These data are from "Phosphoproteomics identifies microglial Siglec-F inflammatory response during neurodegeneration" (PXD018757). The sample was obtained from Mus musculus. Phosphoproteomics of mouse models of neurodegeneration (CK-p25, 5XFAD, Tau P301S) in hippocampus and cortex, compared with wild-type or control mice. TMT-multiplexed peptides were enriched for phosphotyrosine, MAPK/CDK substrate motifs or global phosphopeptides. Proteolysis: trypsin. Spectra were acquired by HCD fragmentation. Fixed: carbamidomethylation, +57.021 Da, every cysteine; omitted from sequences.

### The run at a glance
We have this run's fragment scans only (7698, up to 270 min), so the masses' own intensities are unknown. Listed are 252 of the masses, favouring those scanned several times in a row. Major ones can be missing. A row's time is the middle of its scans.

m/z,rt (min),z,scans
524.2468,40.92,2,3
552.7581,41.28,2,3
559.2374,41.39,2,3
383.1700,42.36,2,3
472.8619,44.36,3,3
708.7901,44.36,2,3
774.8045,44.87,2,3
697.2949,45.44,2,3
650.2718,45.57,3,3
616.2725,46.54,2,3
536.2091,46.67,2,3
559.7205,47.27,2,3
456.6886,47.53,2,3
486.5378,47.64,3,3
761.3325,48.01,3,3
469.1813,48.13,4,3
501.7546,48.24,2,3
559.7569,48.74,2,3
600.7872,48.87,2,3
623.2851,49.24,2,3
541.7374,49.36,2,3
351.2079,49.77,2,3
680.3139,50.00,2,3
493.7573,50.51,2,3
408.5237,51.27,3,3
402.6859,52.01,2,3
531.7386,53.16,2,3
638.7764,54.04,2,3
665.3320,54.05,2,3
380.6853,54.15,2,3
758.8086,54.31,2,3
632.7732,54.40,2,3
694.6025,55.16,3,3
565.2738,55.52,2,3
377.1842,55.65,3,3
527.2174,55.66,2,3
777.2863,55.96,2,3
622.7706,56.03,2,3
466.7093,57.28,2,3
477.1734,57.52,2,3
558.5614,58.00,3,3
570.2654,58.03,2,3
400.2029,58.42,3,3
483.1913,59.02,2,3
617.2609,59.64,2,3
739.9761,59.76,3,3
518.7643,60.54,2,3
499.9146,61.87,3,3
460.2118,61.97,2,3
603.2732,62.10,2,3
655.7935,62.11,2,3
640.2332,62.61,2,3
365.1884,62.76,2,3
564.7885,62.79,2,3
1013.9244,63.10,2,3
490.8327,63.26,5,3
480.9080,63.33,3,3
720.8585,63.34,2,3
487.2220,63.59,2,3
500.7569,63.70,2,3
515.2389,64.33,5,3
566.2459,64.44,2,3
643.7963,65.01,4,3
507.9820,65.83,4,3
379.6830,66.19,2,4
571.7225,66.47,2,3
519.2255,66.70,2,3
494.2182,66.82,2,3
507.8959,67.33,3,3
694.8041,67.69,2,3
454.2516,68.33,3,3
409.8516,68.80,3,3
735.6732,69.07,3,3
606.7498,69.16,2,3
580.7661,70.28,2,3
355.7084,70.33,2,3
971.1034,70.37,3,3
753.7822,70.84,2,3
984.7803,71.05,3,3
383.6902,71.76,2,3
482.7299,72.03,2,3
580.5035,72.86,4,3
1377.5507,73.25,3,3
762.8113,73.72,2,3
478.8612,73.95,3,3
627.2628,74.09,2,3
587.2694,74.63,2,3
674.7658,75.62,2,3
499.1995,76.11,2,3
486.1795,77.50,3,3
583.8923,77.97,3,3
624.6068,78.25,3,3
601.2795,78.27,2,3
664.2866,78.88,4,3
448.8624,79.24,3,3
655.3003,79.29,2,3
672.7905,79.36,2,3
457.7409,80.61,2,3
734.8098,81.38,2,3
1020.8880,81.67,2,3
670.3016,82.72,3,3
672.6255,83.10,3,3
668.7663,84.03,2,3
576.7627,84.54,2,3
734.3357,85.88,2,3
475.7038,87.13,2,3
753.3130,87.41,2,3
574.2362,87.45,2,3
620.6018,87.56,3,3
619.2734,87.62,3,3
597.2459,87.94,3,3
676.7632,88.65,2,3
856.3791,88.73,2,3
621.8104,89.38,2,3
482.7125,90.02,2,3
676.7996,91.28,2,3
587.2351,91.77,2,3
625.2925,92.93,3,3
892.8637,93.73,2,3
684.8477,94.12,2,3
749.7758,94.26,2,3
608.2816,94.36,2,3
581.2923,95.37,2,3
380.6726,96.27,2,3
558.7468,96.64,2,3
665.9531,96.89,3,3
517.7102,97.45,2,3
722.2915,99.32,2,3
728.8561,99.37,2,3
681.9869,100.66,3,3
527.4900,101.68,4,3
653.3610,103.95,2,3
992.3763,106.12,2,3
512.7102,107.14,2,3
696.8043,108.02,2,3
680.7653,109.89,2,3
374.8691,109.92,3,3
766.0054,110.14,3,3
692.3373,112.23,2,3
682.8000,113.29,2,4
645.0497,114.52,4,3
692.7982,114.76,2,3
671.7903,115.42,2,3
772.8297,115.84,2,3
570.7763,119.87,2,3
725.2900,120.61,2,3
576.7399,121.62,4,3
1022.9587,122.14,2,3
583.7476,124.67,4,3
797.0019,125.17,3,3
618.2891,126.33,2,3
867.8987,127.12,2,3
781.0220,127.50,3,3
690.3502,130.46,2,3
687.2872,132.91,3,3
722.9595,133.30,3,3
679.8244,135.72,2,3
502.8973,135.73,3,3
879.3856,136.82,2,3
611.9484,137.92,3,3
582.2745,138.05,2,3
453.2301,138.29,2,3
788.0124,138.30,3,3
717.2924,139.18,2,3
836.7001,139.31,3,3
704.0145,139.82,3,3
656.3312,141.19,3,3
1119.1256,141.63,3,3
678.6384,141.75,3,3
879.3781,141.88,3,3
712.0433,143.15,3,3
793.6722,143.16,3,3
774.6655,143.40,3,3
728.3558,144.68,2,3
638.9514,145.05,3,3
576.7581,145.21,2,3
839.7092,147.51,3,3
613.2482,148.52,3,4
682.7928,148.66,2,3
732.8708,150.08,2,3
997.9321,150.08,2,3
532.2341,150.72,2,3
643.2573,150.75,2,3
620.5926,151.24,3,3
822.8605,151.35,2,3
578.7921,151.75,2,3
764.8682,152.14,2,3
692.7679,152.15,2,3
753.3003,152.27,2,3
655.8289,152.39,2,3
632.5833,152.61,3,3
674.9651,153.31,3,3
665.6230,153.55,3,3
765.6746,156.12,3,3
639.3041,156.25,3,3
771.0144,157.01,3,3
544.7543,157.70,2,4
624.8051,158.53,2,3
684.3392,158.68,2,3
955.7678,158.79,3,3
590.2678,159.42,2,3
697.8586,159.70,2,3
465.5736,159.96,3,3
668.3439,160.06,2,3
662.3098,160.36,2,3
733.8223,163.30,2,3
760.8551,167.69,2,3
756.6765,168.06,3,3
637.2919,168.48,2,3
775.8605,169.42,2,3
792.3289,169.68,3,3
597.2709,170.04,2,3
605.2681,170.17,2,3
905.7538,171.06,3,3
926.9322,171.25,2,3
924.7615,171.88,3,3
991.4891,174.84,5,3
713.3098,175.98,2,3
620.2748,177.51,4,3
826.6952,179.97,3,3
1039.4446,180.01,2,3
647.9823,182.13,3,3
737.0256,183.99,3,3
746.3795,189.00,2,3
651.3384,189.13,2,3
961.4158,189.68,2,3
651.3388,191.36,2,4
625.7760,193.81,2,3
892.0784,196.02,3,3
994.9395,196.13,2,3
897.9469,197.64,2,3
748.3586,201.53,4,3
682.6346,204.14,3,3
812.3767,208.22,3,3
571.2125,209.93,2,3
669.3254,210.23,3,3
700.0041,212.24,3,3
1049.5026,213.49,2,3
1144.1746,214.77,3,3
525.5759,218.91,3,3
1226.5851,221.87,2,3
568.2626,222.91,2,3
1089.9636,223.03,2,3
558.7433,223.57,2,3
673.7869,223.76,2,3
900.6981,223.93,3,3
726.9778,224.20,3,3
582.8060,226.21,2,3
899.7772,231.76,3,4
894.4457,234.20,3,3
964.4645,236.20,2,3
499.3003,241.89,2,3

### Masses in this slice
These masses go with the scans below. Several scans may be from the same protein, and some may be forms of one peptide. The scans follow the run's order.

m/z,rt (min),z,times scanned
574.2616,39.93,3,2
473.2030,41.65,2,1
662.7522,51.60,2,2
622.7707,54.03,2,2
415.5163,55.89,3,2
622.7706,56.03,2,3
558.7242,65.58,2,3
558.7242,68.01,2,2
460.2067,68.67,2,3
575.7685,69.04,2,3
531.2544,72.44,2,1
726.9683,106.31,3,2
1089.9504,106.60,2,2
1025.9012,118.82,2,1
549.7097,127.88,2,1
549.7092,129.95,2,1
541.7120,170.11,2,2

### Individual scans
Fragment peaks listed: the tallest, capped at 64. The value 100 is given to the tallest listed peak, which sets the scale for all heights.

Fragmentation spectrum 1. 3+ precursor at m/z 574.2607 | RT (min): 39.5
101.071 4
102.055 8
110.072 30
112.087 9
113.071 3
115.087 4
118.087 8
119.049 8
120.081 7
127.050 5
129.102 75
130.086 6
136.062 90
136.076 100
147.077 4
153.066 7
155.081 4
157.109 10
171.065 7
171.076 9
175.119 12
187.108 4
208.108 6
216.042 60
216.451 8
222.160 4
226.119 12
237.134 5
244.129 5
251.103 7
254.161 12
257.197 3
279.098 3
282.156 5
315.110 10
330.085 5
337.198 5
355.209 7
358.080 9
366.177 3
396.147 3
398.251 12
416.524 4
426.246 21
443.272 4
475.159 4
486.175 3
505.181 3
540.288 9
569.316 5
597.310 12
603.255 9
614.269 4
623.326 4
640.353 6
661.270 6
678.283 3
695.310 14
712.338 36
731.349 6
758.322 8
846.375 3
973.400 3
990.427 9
Best hit: RPTANGDYDKKNY[Phospho]V (confident)
Source protein: Claudin-5 (Cldn5, O54942)
Peaks accounted for:
mz,ion
112.09,Imm-R-NH3
118.09,y1
136.08,Imm-Y
216.04,Imm-Y(ph)
237.13,b2-NH3
254.16,b2
337.20,b3-H2O
355.21,b3
366.18,y5^2
398.25,a4
426.25,b4
475.16,y3
486.18,internal KNY[Phospho]
540.29,b5
569.32,a6
597.31,b6
603.26,y4
614.27,internal KKNY[Phospho]
695.31,b7-NH3
712.34,b7
731.35,y5
846.38,y6
973.40,b9-NH3
990.43,b9

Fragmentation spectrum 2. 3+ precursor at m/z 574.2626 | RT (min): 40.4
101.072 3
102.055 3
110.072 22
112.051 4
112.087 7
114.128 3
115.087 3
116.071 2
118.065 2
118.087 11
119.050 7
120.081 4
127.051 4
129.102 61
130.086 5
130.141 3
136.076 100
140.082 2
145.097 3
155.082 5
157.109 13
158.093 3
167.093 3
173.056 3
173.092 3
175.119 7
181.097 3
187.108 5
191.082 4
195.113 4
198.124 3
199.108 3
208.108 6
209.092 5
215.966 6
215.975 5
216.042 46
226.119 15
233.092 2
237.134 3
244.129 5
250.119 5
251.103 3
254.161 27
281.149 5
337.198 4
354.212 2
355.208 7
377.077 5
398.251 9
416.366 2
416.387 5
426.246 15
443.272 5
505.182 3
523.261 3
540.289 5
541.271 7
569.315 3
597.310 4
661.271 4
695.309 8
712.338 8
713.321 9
The same precursor as scan 1. A modification may sit on another residue here, which would move the fragments between the two sites. Shared peaks include scan 1's b2, b3, b4, b5, b6, b7 and y1.
Best hit: RPTANGDY[Phospho]DKKNYV (fairly confident)
Source protein: Claudin-5 (Cldn5, O54942)
Peaks accounted for:
mz,ion
112.09,Imm-R-NH3
118.09,y1
136.08,Imm-Y
216.04,Imm-Y(ph)
237.13,b2-NH3
254.16,b2
281.15,y2
337.20,b3-H2O
355.21,b3
398.25,a4
426.25,b4
523.26,b5-NH3
540.29,b5
569.32,a6
597.31,b6
695.31,b7-NH3
712.34,b7

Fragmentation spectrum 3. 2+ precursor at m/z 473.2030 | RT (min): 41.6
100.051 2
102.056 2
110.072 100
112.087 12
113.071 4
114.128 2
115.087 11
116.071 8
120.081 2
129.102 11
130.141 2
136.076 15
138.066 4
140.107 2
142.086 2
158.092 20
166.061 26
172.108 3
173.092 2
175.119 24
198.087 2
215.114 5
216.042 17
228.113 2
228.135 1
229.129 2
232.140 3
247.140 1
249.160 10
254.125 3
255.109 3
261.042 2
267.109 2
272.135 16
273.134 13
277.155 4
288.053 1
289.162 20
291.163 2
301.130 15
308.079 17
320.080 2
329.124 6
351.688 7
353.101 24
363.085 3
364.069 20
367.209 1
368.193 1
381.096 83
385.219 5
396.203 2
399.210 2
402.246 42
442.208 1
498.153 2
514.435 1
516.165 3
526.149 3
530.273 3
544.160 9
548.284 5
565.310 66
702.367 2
Best hit: Y[Phospho]HYLGGR (confident)
Source protein: NAD(P)H-hydrate epimerase (Naxe, Q8K4Z3)
Peaks accounted for:
mz,ion
110.07,Imm-H
112.09,Imm-R-NH3
136.08,Imm-Y
158.09,y1-NH3
175.12,y1
215.11,y2-NH3
216.04,a1
228.14,internal LGG
232.14,y2
249.16,internal YL-CO
272.14,y3-NH3
273.13,internal HY-CO
277.16,internal YL
289.16,y3
301.13,internal HY
329.12,b4^2
351.69,y6^2
353.10,a2
363.09,b2-H2O
381.10,b2
385.22,y4-NH3
402.25,y4
516.17,a3
526.15,b3-H2O
544.16,b3
548.28,y5-NH3
565.31,y5
702.37,y6

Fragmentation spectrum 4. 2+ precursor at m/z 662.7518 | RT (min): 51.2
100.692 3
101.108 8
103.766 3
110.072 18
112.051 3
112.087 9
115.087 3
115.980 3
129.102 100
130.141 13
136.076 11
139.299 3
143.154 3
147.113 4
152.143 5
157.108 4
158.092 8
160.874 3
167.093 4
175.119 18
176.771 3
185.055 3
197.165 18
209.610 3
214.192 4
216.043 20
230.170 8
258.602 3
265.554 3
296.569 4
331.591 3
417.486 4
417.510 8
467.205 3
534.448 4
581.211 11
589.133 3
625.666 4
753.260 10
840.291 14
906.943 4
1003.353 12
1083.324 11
Best hit: KIY[Phospho]SGDY[Phospho]YR (leaning); or KIY[Phospho]SGDYY[Phospho]R (doubtful)
Too few site-determining ions to place the modification firmly.
Source protein: Tyrosine-protein kinase Mer (Mertk, Q60805) (or a close relative)
Peaks accounted for (first sequence):
mz,ion
101.11,a1
112.09,Imm-R-NH3
136.08,Imm-Y
157.11,y1-H2O
158.09,y1-NH3
175.12,y1
214.19,a2
216.04,Imm-Y(ph)
467.21,b3-H2O
581.21,y3
753.26,y5
840.29,y6
1083.32,y7

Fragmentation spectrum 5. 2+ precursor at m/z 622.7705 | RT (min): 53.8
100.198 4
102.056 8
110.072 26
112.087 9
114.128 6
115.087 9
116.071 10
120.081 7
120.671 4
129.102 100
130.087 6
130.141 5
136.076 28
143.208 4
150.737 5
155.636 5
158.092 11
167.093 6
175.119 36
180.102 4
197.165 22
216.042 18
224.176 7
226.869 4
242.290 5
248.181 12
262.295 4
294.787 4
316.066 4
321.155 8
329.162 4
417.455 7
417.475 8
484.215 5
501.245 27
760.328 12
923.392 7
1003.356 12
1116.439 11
Best hit: KIY[Phospho]SGDYYR (confident)
Source protein: Tyrosine-protein kinase Mer (Mertk, Q60805) (or a close relative)
Peaks accounted for:
mz,ion
112.09,Imm-R-NH3
136.08,Imm-Y
158.09,y1-NH3
175.12,y1
216.04,Imm-Y(ph)
224.18,b2-H2O
321.16,y2-NH3
484.22,y3-NH3
501.25,y3
760.33,y6
1003.36,y7
1116.44,y8

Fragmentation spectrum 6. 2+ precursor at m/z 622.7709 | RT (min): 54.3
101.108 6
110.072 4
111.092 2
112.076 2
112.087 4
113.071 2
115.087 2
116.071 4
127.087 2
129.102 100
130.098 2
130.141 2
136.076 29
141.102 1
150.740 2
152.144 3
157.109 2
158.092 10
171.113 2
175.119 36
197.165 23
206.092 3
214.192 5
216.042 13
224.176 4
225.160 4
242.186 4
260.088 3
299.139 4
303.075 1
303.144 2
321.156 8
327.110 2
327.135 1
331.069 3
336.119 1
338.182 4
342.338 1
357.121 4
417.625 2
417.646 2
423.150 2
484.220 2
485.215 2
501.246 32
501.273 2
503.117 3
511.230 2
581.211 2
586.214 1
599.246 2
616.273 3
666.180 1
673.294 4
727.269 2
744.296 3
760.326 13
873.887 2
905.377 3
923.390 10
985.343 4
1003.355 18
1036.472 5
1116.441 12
The same precursor as scan 5. The peaks in common include scan 5's y1, y3, y6, y7 and y8.
Best hit: KIY[Phospho]SGDYYR (confident)
Source protein: Tyrosine-protein kinase Mer (Mertk, Q60805) (or a close relative)
Peaks accounted for:
mz,ion
101.11,a1
112.09,Imm-R-NH3
136.08,Imm-Y
157.11,y1-H2O
158.09,y1-NH3
175.12,y1
214.19,a2
216.04,Imm-Y(ph)
224.18,b2-H2O
225.16,b2-NH3
242.19,b2
260.09,internal SGD
299.14,internal YY-CO
303.08,internal Y[Phospho]S-CO
321.16,y2-NH3
327.14,internal YY
331.07,internal Y[Phospho]S
336.12,internal GDY
338.18,y2
357.12,internal IY[Phospho]
423.15,internal SGDY
484.22,y3-NH3
485.22,b3
501.25,y3
503.12,internal Y[Phospho]SGD
599.25,y4-NH3
616.27,y4
673.29,y5
727.27,b6-NH3
744.30,b6
760.33,y6
985.34,y7-H2O
1003.36,y7
1116.44,y8

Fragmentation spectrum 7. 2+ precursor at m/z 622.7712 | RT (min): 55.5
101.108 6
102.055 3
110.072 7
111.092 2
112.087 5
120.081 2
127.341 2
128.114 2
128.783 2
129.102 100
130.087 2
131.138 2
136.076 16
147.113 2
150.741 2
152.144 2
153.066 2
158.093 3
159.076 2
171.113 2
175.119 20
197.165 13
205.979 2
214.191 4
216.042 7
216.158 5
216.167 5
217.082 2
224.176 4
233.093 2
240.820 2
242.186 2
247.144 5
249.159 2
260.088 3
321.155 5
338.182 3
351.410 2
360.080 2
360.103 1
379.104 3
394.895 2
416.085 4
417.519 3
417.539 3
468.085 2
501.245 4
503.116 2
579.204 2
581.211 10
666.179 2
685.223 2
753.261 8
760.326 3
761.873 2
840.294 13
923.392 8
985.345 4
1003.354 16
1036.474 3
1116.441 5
Same precursor as scan 6. A modification may sit on another residue here, which would move the fragments between the two sites. Shared peaks include scan 6's b2, y1, y2, y7 and y8.
Best hit: KIYSGDY[Phospho]YR (confident)
Source protein: Tyrosine-protein kinase Mer (Mertk, Q60805) (or a close relative)
Peaks accounted for:
mz,ion
101.11,a1
112.09,Imm-R-NH3
136.08,Imm-Y
158.09,y1-NH3
175.12,y1
214.19,a2
216.04,Imm-Y(ph)
224.18,b2-H2O
242.19,b2
260.09,internal SGD
321.16,y2-NH3
338.18,y2
416.09,internal GDY[Phospho]
503.12,internal SGDY[Phospho]
581.21,y3
753.26,y5
840.29,y6
985.35,y7-H2O
1003.35,y7
1116.44,y8

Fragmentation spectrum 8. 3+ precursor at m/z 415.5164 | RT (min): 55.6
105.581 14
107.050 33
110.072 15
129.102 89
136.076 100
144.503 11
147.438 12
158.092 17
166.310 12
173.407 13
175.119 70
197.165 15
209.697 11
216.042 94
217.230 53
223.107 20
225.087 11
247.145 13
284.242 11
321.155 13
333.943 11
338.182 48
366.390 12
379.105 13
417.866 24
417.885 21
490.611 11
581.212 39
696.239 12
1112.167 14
The same neutral mass as scan 7, in a different charge state and at about the same time. Recurring here: scan 7's y1, y2 and y3.
Best hit: KIYSGDY[Phospho]YR (fairly confident)
Source protein: Tyrosine-protein kinase Mer (Mertk, Q60805) (or a close relative)
Peaks accounted for:
mz,ion
136.08,Imm-Y
158.09,y1-NH3
175.12,y1
216.04,Imm-Y(ph)
321.16,y2-NH3
338.18,y2
581.21,y3
696.24,y4

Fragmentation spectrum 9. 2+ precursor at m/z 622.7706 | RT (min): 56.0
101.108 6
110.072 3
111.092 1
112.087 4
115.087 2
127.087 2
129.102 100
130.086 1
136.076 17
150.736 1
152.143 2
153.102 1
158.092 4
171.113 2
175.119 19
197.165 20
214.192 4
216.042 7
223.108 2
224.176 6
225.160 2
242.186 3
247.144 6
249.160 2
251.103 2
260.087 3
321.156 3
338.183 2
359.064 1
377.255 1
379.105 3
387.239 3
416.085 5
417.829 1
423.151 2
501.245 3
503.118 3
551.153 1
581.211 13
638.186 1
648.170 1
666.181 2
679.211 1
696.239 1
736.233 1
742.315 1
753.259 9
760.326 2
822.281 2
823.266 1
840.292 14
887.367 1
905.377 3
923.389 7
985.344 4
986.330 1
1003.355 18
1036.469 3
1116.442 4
The same precursor as scan 5, but 2 min later. A modification may sit on another residue here, which would move the fragments between the two sites. The peaks in common include that scan's y1, y7 and y8.
Best hit: KIYSGDY[Phospho]YR (confident)
Source protein: Tyrosine-protein kinase Mer (Mertk, Q60805) (or a close relative)
Peaks accounted for:
mz,ion
101.11,a1
112.09,Imm-R-NH3
136.08,Imm-Y
158.09,y1-NH3
175.12,y1
214.19,a2
216.04,Imm-Y(ph)
223.11,internal YS-CO
224.18,b2-H2O
225.16,b2-NH3
242.19,b2
251.10,internal YS
260.09,internal SGD
321.16,y2-NH3
338.18,y2
359.06,internal DY[Phospho]
377.26,a3
387.24,b3-H2O
416.09,internal GDY[Phospho]
423.15,internal YSGD
503.12,internal SGDY[Phospho]
581.21,y3
679.21,y4-NH3
696.24,y4
736.23,y5-NH3
753.26,y5
822.28,y6-H2O
823.27,y6-NH3
840.29,y6
985.34,y7-H2O
986.33,y7-NH3
1003.36,y7
1116.44,y8

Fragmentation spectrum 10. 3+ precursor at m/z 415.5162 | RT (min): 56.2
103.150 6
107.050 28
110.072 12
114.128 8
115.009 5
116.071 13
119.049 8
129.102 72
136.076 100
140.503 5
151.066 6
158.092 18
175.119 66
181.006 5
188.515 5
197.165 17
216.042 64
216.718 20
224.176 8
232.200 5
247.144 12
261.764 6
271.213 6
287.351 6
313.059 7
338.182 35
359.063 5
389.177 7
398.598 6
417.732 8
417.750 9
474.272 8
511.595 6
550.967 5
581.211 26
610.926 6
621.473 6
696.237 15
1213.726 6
Same neutral mass as scan 9, at another charge and at about the same time. The peaks in common include that scan's y1, y2, y3 and y4.
Best hit: KIYSGDY[Phospho]YR (fairly confident)
Source protein: Tyrosine-protein kinase Mer (Mertk, Q60805) (or a close relative)
Peaks accounted for:
mz,ion
136.08,Imm-Y
158.09,y1-NH3
175.12,y1
216.04,Imm-Y(ph)
224.18,b2-H2O
338.18,y2
359.06,internal DY[Phospho]
474.27,b4-H2O
581.21,y3
696.24,y4

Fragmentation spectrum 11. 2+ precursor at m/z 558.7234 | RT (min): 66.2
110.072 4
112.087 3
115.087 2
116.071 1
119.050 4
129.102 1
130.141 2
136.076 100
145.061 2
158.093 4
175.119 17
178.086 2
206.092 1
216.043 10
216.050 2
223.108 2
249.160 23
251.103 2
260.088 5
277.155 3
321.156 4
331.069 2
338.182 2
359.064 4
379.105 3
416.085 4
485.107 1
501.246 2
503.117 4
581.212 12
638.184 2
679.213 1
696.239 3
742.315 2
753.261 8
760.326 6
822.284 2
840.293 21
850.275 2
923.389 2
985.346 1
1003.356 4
Compared with scan 9, this peptide measures about 128.09 Da lighter. The peaks in common include that scan's y1, y2, y3, y4, y5, y6 and y7.
Best hit: IYSGDY[Phospho]YR (fairly confident)
Source protein: Tyrosine-protein kinase Mer (Mertk, Q60805) (or a close relative)
Peaks accounted for:
mz,ion
112.09,Imm-R-NH3
136.08,Imm-Y
145.06,internal SG
158.09,y1-NH3
175.12,y1
216.04,Imm-Y(ph)
223.11,internal YS-CO
249.16,a2
251.10,internal YS
260.09,internal SGD
277.16,b2
321.16,y2-NH3
331.07,internal DY[Phospho]-CO
338.18,y2
359.06,internal DY[Phospho]
416.09,internal GDY[Phospho]
503.12,internal SGDY[Phospho]
581.21,y3
679.21,y4-NH3
696.24,y4
753.26,y5
822.28,y6-H2O
840.29,y6
985.35,y7-H2O
1003.36,y7

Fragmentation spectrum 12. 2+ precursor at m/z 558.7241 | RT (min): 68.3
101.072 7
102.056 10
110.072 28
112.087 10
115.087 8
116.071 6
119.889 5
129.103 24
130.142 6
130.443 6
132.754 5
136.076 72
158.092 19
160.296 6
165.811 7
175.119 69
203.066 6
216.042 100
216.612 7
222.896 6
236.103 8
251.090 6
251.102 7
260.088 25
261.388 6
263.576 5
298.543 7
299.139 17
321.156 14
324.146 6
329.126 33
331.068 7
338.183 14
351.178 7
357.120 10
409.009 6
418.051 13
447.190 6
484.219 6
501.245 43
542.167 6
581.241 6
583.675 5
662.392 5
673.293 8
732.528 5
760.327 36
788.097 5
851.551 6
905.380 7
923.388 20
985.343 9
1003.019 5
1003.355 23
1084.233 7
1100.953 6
Same precursor as scan 11, but 2 min later. A modification may sit on another residue here, which would move the fragments between the two sites. The peaks in common include scan 11's y1, y2 and y7.
Best hit: IY[Phospho]SGDYYR (confident)
Source protein: Tyrosine-protein kinase Mer (Mertk, Q60805) (or a close relative)
Peaks accounted for:
mz,ion
112.09,Imm-R-NH3
136.08,Imm-Y
158.09,y1-NH3
175.12,y1
216.04,Imm-Y(ph)
260.09,internal SGD
321.16,y2-NH3
329.13,a2
331.07,internal Y[Phospho]S
338.18,y2
357.12,b2
484.22,y3-NH3
501.25,y3
673.29,y5
760.33,y6
985.34,y7-H2O
1003.36,y7

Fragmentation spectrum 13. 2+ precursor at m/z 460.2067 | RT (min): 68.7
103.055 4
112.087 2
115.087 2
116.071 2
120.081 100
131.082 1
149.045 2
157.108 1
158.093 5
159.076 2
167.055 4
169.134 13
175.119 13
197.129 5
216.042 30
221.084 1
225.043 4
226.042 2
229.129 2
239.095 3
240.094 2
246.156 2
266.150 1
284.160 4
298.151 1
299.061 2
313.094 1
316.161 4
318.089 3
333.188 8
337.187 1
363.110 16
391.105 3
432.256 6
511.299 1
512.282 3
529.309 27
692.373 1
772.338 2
Best hit: FY[Phospho]PVSAR (confident)
Source protein: V-type proton ATPase subunit S1 (Atp6ap1, Q9R1Q9)
Peaks accounted for:
mz,ion
112.09,Imm-R-NH3
120.08,Imm-F
131.08,internal SA-CO
157.11,y1-H2O
158.09,y1-NH3
159.08,internal SA
169.13,internal PV-CO
175.12,y1
197.13,internal PV
216.04,Imm-Y(ph)
229.13,y2-NH3
246.16,y2
266.15,internal PVS-H2O
284.16,internal PVS
316.16,y3-NH3
333.19,y3
363.11,a2
391.11,b2
432.26,y4
511.30,y5-H2O
512.28,y5-NH3
529.31,y5
772.34,y6

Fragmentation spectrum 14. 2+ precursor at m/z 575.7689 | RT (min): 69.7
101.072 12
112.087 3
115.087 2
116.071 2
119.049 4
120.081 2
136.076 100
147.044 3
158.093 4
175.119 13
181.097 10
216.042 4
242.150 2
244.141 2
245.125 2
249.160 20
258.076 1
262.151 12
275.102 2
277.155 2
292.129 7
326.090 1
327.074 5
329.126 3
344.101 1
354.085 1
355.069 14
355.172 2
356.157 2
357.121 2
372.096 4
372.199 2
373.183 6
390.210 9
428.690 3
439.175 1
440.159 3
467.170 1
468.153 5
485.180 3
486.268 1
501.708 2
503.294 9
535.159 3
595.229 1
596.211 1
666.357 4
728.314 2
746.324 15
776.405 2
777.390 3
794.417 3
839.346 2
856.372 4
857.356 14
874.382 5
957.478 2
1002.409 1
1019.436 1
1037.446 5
Best hit: IY[Phospho]QYIQSR (fairly confident); or IYQY[Phospho]IQSR (doubtful)
Too few site-determining ions to place the modification firmly.
Source protein: Dual specificity tyrosine-phosphorylation-regulated kinase 1A (Dyrk1a, Q61214) (or a close relative)
Peaks accounted for (first sequence):
mz,ion
101.07,Imm-Q
112.09,Imm-R-NH3
136.08,Imm-Y
158.09,y1-NH3
175.12,y1
216.04,Imm-Y(ph)
242.15,internal IQ
244.14,y2-H2O
245.13,y2-NH3
249.16,internal YI-CO
262.15,y2
277.16,internal YI
292.13,internal QY
329.13,a2
344.10,internal Y[Phospho]Q-CO
357.12,b2
372.10,internal Y[Phospho]Q
372.20,y3-H2O
373.18,y3-NH3
390.21,y3
467.17,b3-H2O
468.15,b3-NH3
485.18,b3
486.27,y4-NH3
503.29,y4
535.16,internal Y[Phospho]QY
666.36,y5
776.41,y6-H2O
777.39,y6-NH3
794.42,y6
1019.44,y7-H2O
1037.45,y7

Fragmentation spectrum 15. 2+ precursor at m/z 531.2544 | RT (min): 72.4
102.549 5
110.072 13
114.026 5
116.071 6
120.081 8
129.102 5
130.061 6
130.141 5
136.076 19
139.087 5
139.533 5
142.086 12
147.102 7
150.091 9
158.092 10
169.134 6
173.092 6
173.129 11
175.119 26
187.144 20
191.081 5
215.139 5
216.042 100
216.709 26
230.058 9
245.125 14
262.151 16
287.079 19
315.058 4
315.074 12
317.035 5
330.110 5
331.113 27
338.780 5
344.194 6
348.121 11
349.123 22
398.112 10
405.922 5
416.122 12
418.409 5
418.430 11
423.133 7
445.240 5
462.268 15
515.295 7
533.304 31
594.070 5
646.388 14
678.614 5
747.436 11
Best hit: Y[Phospho]ATLATVSR (confident)
Source protein: Cytoplasmic dynein 1 heavy chain 1 (Dync1h1, Q9JHU4)
Peaks accounted for:
mz,ion
136.08,Imm-Y
158.09,y1-NH3
173.09,internal AT
175.12,y1
187.14,internal TL-CO
215.14,internal TL
216.04,a1
245.13,y2-NH3
262.15,y2
287.08,a2
315.07,b2
344.19,y3-NH3
398.11,b3-H2O
416.12,b3
445.24,y4-NH3
462.27,y4
515.30,y5-H2O
533.30,y5
646.39,y6
747.44,y7

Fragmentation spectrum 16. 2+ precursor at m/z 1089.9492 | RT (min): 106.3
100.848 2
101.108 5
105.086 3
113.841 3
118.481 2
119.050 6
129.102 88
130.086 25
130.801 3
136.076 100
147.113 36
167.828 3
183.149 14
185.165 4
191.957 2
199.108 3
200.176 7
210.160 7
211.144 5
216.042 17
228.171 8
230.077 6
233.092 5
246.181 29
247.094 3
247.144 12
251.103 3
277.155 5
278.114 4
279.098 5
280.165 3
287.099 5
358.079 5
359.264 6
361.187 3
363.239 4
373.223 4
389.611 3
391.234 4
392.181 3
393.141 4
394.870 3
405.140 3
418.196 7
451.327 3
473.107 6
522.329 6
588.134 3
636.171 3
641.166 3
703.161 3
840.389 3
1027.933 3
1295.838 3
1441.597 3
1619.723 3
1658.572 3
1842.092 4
Best hit: KVYNDGYDDDNY[Phospho]DYIVK (leaning); or KVYNDGY[Phospho]DDDNYDYIVK (doubtful)
Too few site-determining ions to place the modification firmly.
Source protein: Dual specificity tyrosine-phosphorylation-regulated kinase 1A (Dyrk1a, Q61214)
Peaks accounted for (first sequence):
mz,ion
101.11,a1
129.10,y1-H2O
130.09,y1-NH3
136.08,Imm-Y
147.11,y1
200.18,a2
210.16,b2-H2O
211.14,b2-NH3
216.04,Imm-Y(ph)
228.17,b2
230.08,internal ND
246.18,y2
251.10,internal YD-CO
277.16,internal YI
278.11,internal YN
279.10,internal YD
287.10,internal NDG
358.08,internal NY[Phospho]
359.26,y3
363.24,a3
373.22,b3-H2O
391.23,b3
392.18,internal DYI
393.14,internal YND
473.11,internal DNY[Phospho]
522.33,y4
588.13,internal DDNY[Phospho]
636.17,internal NY[Phospho]DY
840.39,b7

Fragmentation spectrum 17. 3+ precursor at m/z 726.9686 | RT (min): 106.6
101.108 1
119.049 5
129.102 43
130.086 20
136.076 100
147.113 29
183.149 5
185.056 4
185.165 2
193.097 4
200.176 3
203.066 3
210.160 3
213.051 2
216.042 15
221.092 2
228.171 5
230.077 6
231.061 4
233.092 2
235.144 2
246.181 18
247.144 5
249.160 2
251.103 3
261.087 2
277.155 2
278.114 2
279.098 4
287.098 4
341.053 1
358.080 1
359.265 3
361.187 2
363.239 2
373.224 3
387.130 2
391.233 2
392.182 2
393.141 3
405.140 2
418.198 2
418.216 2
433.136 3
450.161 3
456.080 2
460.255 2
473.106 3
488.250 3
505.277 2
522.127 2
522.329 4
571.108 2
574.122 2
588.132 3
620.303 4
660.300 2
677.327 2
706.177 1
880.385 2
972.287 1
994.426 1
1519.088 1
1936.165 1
Best hit: KVYNDGYDDDNY[Phospho]DYIVK (fairly confident)
Source protein: Dual specificity tyrosine-phosphorylation-regulated kinase 1A (Dyrk1a, Q61214)
Peaks accounted for:
mz,ion
101.11,a1
129.10,y1-H2O
130.09,y1-NH3
136.08,Imm-Y
147.11,y1
193.10,internal GY-CO
200.18,a2
203.07,internal DD-CO
210.16,b2-H2O
216.04,Imm-Y(ph)
221.09,internal GY
228.17,b2
230.08,internal ND
231.06,internal DD
246.18,y2
249.16,internal YI-CO
251.10,internal YD-CO
277.16,internal YI
278.11,internal YN
279.10,internal YD
287.10,internal NDG
358.08,internal NY[Phospho]
359.27,y3
363.24,a3
373.22,b3-H2O
391.23,b3
392.18,internal DYI
393.14,internal YND
450.16,internal YNDG
473.11,internal DNY[Phospho]
488.25,b4-NH3
505.28,b4
522.13,internal Y[Phospho]DY
522.33,y4
588.13,internal DDNY[Phospho]
620.30,b5
660.30,b6-NH3
677.33,b6
880.39,y6
994.43,y7

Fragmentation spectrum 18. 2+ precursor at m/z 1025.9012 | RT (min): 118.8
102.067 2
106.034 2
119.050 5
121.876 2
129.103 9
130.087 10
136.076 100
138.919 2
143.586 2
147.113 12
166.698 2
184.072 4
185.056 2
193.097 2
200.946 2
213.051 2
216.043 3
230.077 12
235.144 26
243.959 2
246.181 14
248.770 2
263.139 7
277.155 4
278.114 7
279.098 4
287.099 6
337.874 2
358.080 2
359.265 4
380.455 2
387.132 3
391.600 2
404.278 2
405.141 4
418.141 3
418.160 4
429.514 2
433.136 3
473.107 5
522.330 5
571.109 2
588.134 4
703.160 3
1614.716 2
Compared with scan 17, this peptide measures about 128.10 Da lighter. Recurring here: scan 17's y1, y2, y3 and y4. Moved by the same mass: that scan's b3 to 263.14 (b2 here).
Best hit: VYNDGY[Phospho]DDDNYDYIVK (leaning); or VYNDGYDDDNY[Phospho]DYIVK (doubtful)
Too few site-determining ions to place the modification firmly.
Source protein: Dual specificity tyrosine-phosphorylation-regulated kinase 1A (Dyrk1a, Q61214)
Peaks accounted for (first sequence):
mz,ion
129.10,y1-H2O
130.09,y1-NH3
136.08,Imm-Y
147.11,y1
216.04,Imm-Y(ph)
230.08,internal ND
235.14,a2
246.18,y2
263.14,b2
277.16,internal YI
278.11,internal YN
279.10,internal YD
287.10,internal NDG
359.27,y3
522.33,y4

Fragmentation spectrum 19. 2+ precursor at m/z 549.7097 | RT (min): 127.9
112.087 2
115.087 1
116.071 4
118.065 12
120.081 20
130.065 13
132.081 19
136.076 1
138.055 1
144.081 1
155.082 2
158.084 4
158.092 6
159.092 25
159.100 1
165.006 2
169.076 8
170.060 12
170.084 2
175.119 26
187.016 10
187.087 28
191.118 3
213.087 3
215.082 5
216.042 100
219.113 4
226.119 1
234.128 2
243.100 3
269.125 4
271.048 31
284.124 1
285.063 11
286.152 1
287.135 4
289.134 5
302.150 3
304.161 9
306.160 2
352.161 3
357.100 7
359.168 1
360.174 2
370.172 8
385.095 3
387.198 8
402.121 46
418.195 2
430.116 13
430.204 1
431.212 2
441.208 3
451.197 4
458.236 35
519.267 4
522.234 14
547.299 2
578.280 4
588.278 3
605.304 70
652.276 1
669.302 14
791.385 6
Best hit: Y[Phospho]WFAM[Oxidation]ER (fairly confident)
Source protein: V-type proton ATPase subunit S1 (Atp6ap1, Q9R1Q9)
Peaks accounted for:
mz,ion
112.09,Imm-R-NH3
120.08,Imm-F
136.08,Imm-Y
158.09,y1-NH3
159.09,Imm-W
175.12,y1
191.12,internal FA-CO
216.04,a1
219.11,internal FA
286.15,y2-H2O
287.14,y2-NH3
304.16,y2
387.20,y3-CH4SO
402.12,a2
430.12,b2
451.20,y3
458.24,y4-CH4SO
522.23,y4
605.30,y5-CH4SO
652.28,y5-NH3
669.30,y5
791.39,y6-CH4SO

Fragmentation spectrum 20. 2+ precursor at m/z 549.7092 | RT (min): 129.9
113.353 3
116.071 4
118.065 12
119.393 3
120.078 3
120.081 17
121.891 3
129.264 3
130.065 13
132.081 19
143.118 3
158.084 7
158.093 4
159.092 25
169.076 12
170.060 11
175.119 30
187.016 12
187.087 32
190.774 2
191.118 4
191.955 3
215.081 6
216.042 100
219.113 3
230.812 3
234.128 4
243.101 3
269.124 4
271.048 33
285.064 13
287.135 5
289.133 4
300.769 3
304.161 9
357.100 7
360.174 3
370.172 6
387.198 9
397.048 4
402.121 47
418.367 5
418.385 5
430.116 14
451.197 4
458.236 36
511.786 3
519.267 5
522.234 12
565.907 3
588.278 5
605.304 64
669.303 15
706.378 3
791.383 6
The same precursor as scan 19, but 2 min later. Recurring here: that scan's b2, y1, y2, y3, y4 and y5.
Best hit: Y[Phospho]WFAM[Oxidation]ER (fairly confident)
Source protein: V-type proton ATPase subunit S1 (Atp6ap1, Q9R1Q9)
Peaks accounted for:
mz,ion
120.08,Imm-F
158.09,y1-NH3
159.09,Imm-W
175.12,y1
191.12,internal FA-CO
216.04,a1
219.11,internal FA
287.14,y2-NH3
304.16,y2
387.20,y3-CH4SO
402.12,a2
430.12,b2
451.20,y3
458.24,y4-CH4SO
522.23,y4
605.30,y5-CH4SO
669.30,y5
791.38,y6-CH4SO

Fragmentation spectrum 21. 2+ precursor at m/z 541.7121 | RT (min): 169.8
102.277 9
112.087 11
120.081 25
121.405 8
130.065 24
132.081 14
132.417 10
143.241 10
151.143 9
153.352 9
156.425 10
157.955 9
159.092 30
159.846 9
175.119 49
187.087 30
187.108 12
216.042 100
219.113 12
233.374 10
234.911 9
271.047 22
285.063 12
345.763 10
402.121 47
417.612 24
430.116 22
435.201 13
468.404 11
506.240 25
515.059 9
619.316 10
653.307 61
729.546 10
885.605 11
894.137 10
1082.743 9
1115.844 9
Relative to scan 20, the neutral mass is about 15.99 Da lighter. The peaks in common include scan 20's b2 and y1. Moved by the same mass: that scan's y3 to 435.20, y4 to 506.24, y5 to 653.31.
Best hit: Y[Phospho]WFAMER (fairly confident)
Source protein: V-type proton ATPase subunit S1 (Atp6ap1, Q9R1Q9)
Peaks accounted for:
mz,ion
112.09,Imm-R-NH3
120.08,Imm-F
159.09,Imm-W
175.12,y1
216.04,a1
219.11,internal FA
402.12,a2
430.12,b2
435.20,y3
506.24,y4
653.31,y5

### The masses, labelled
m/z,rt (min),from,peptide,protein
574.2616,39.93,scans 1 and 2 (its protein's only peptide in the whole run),RPTANGDYDKKNY[Phospho]V,Cldn5 (rests on one peptide)
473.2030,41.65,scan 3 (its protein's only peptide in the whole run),Y[Phospho]HYLGGR,Naxe (rests on one peptide)
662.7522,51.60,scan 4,KIY[Phospho]SGDY[Phospho]YR (site uncertain),Mertk (or a close relative)
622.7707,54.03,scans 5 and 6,KIY[Phospho]SGDYYR,Mertk (or a close relative)
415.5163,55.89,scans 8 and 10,KIYSGDY[Phospho]YR,Mertk (or a close relative)
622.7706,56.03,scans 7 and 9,KIYSGDY[Phospho]YR,Mertk (or a close relative)
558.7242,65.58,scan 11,IYSGDY[Phospho]YR,Mertk (or a close relative)
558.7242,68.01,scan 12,IY[Phospho]SGDYYR,Mertk (or a close relative)
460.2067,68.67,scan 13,FY[Phospho]PVSAR,Atp6ap1
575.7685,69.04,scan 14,IY[Phospho]QYIQSR (site uncertain),Dyrk1a (or a close relative)
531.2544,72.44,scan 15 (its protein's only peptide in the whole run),Y[Phospho]ATLATVSR,Dync1h1 (rests on one peptide)
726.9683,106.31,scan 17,KVYNDGYDDDNY[Phospho]DYIVK,Dyrk1a
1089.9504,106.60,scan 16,KVYNDGYDDDNY[Phospho]DYIVK (site uncertain),Dyrk1a
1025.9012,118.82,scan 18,VYNDGY[Phospho]DDDNYDYIVK (site uncertain),Dyrk1a
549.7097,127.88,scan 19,Y[Phospho]WFAM[Oxidation]ER,Atp6ap1
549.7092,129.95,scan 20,Y[Phospho]WFAM[Oxidation]ER,Atp6ap1
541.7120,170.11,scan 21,Y[Phospho]WFAMER,Atp6ap1

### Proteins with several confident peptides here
- Scans 4, 5, 6, 7, 8, 9, 10, 11 and 12: 2 peptides of Tyrosine-protein kinase Mer (Mertk, Q60805). These scans cover residues 742-750 of its 994 residues. Each could also come from a close relative.
- Scans 13, 19, 20 and 21: 2 peptides of V-type proton ATPase subunit S1 (Atp6ap1, Q9R1Q9). These scans cover residues 325-338 of its 463 residues.
- Scans 14, 16, 17 and 18: 3 peptides of Dual specificity tyrosine-phosphorylation-regulated kinase 1A (Dyrk1a, Q61214). These scans cover residues 134-150 and 318-325 of its 763 residues. 1 of the peptides could also come from a close relative.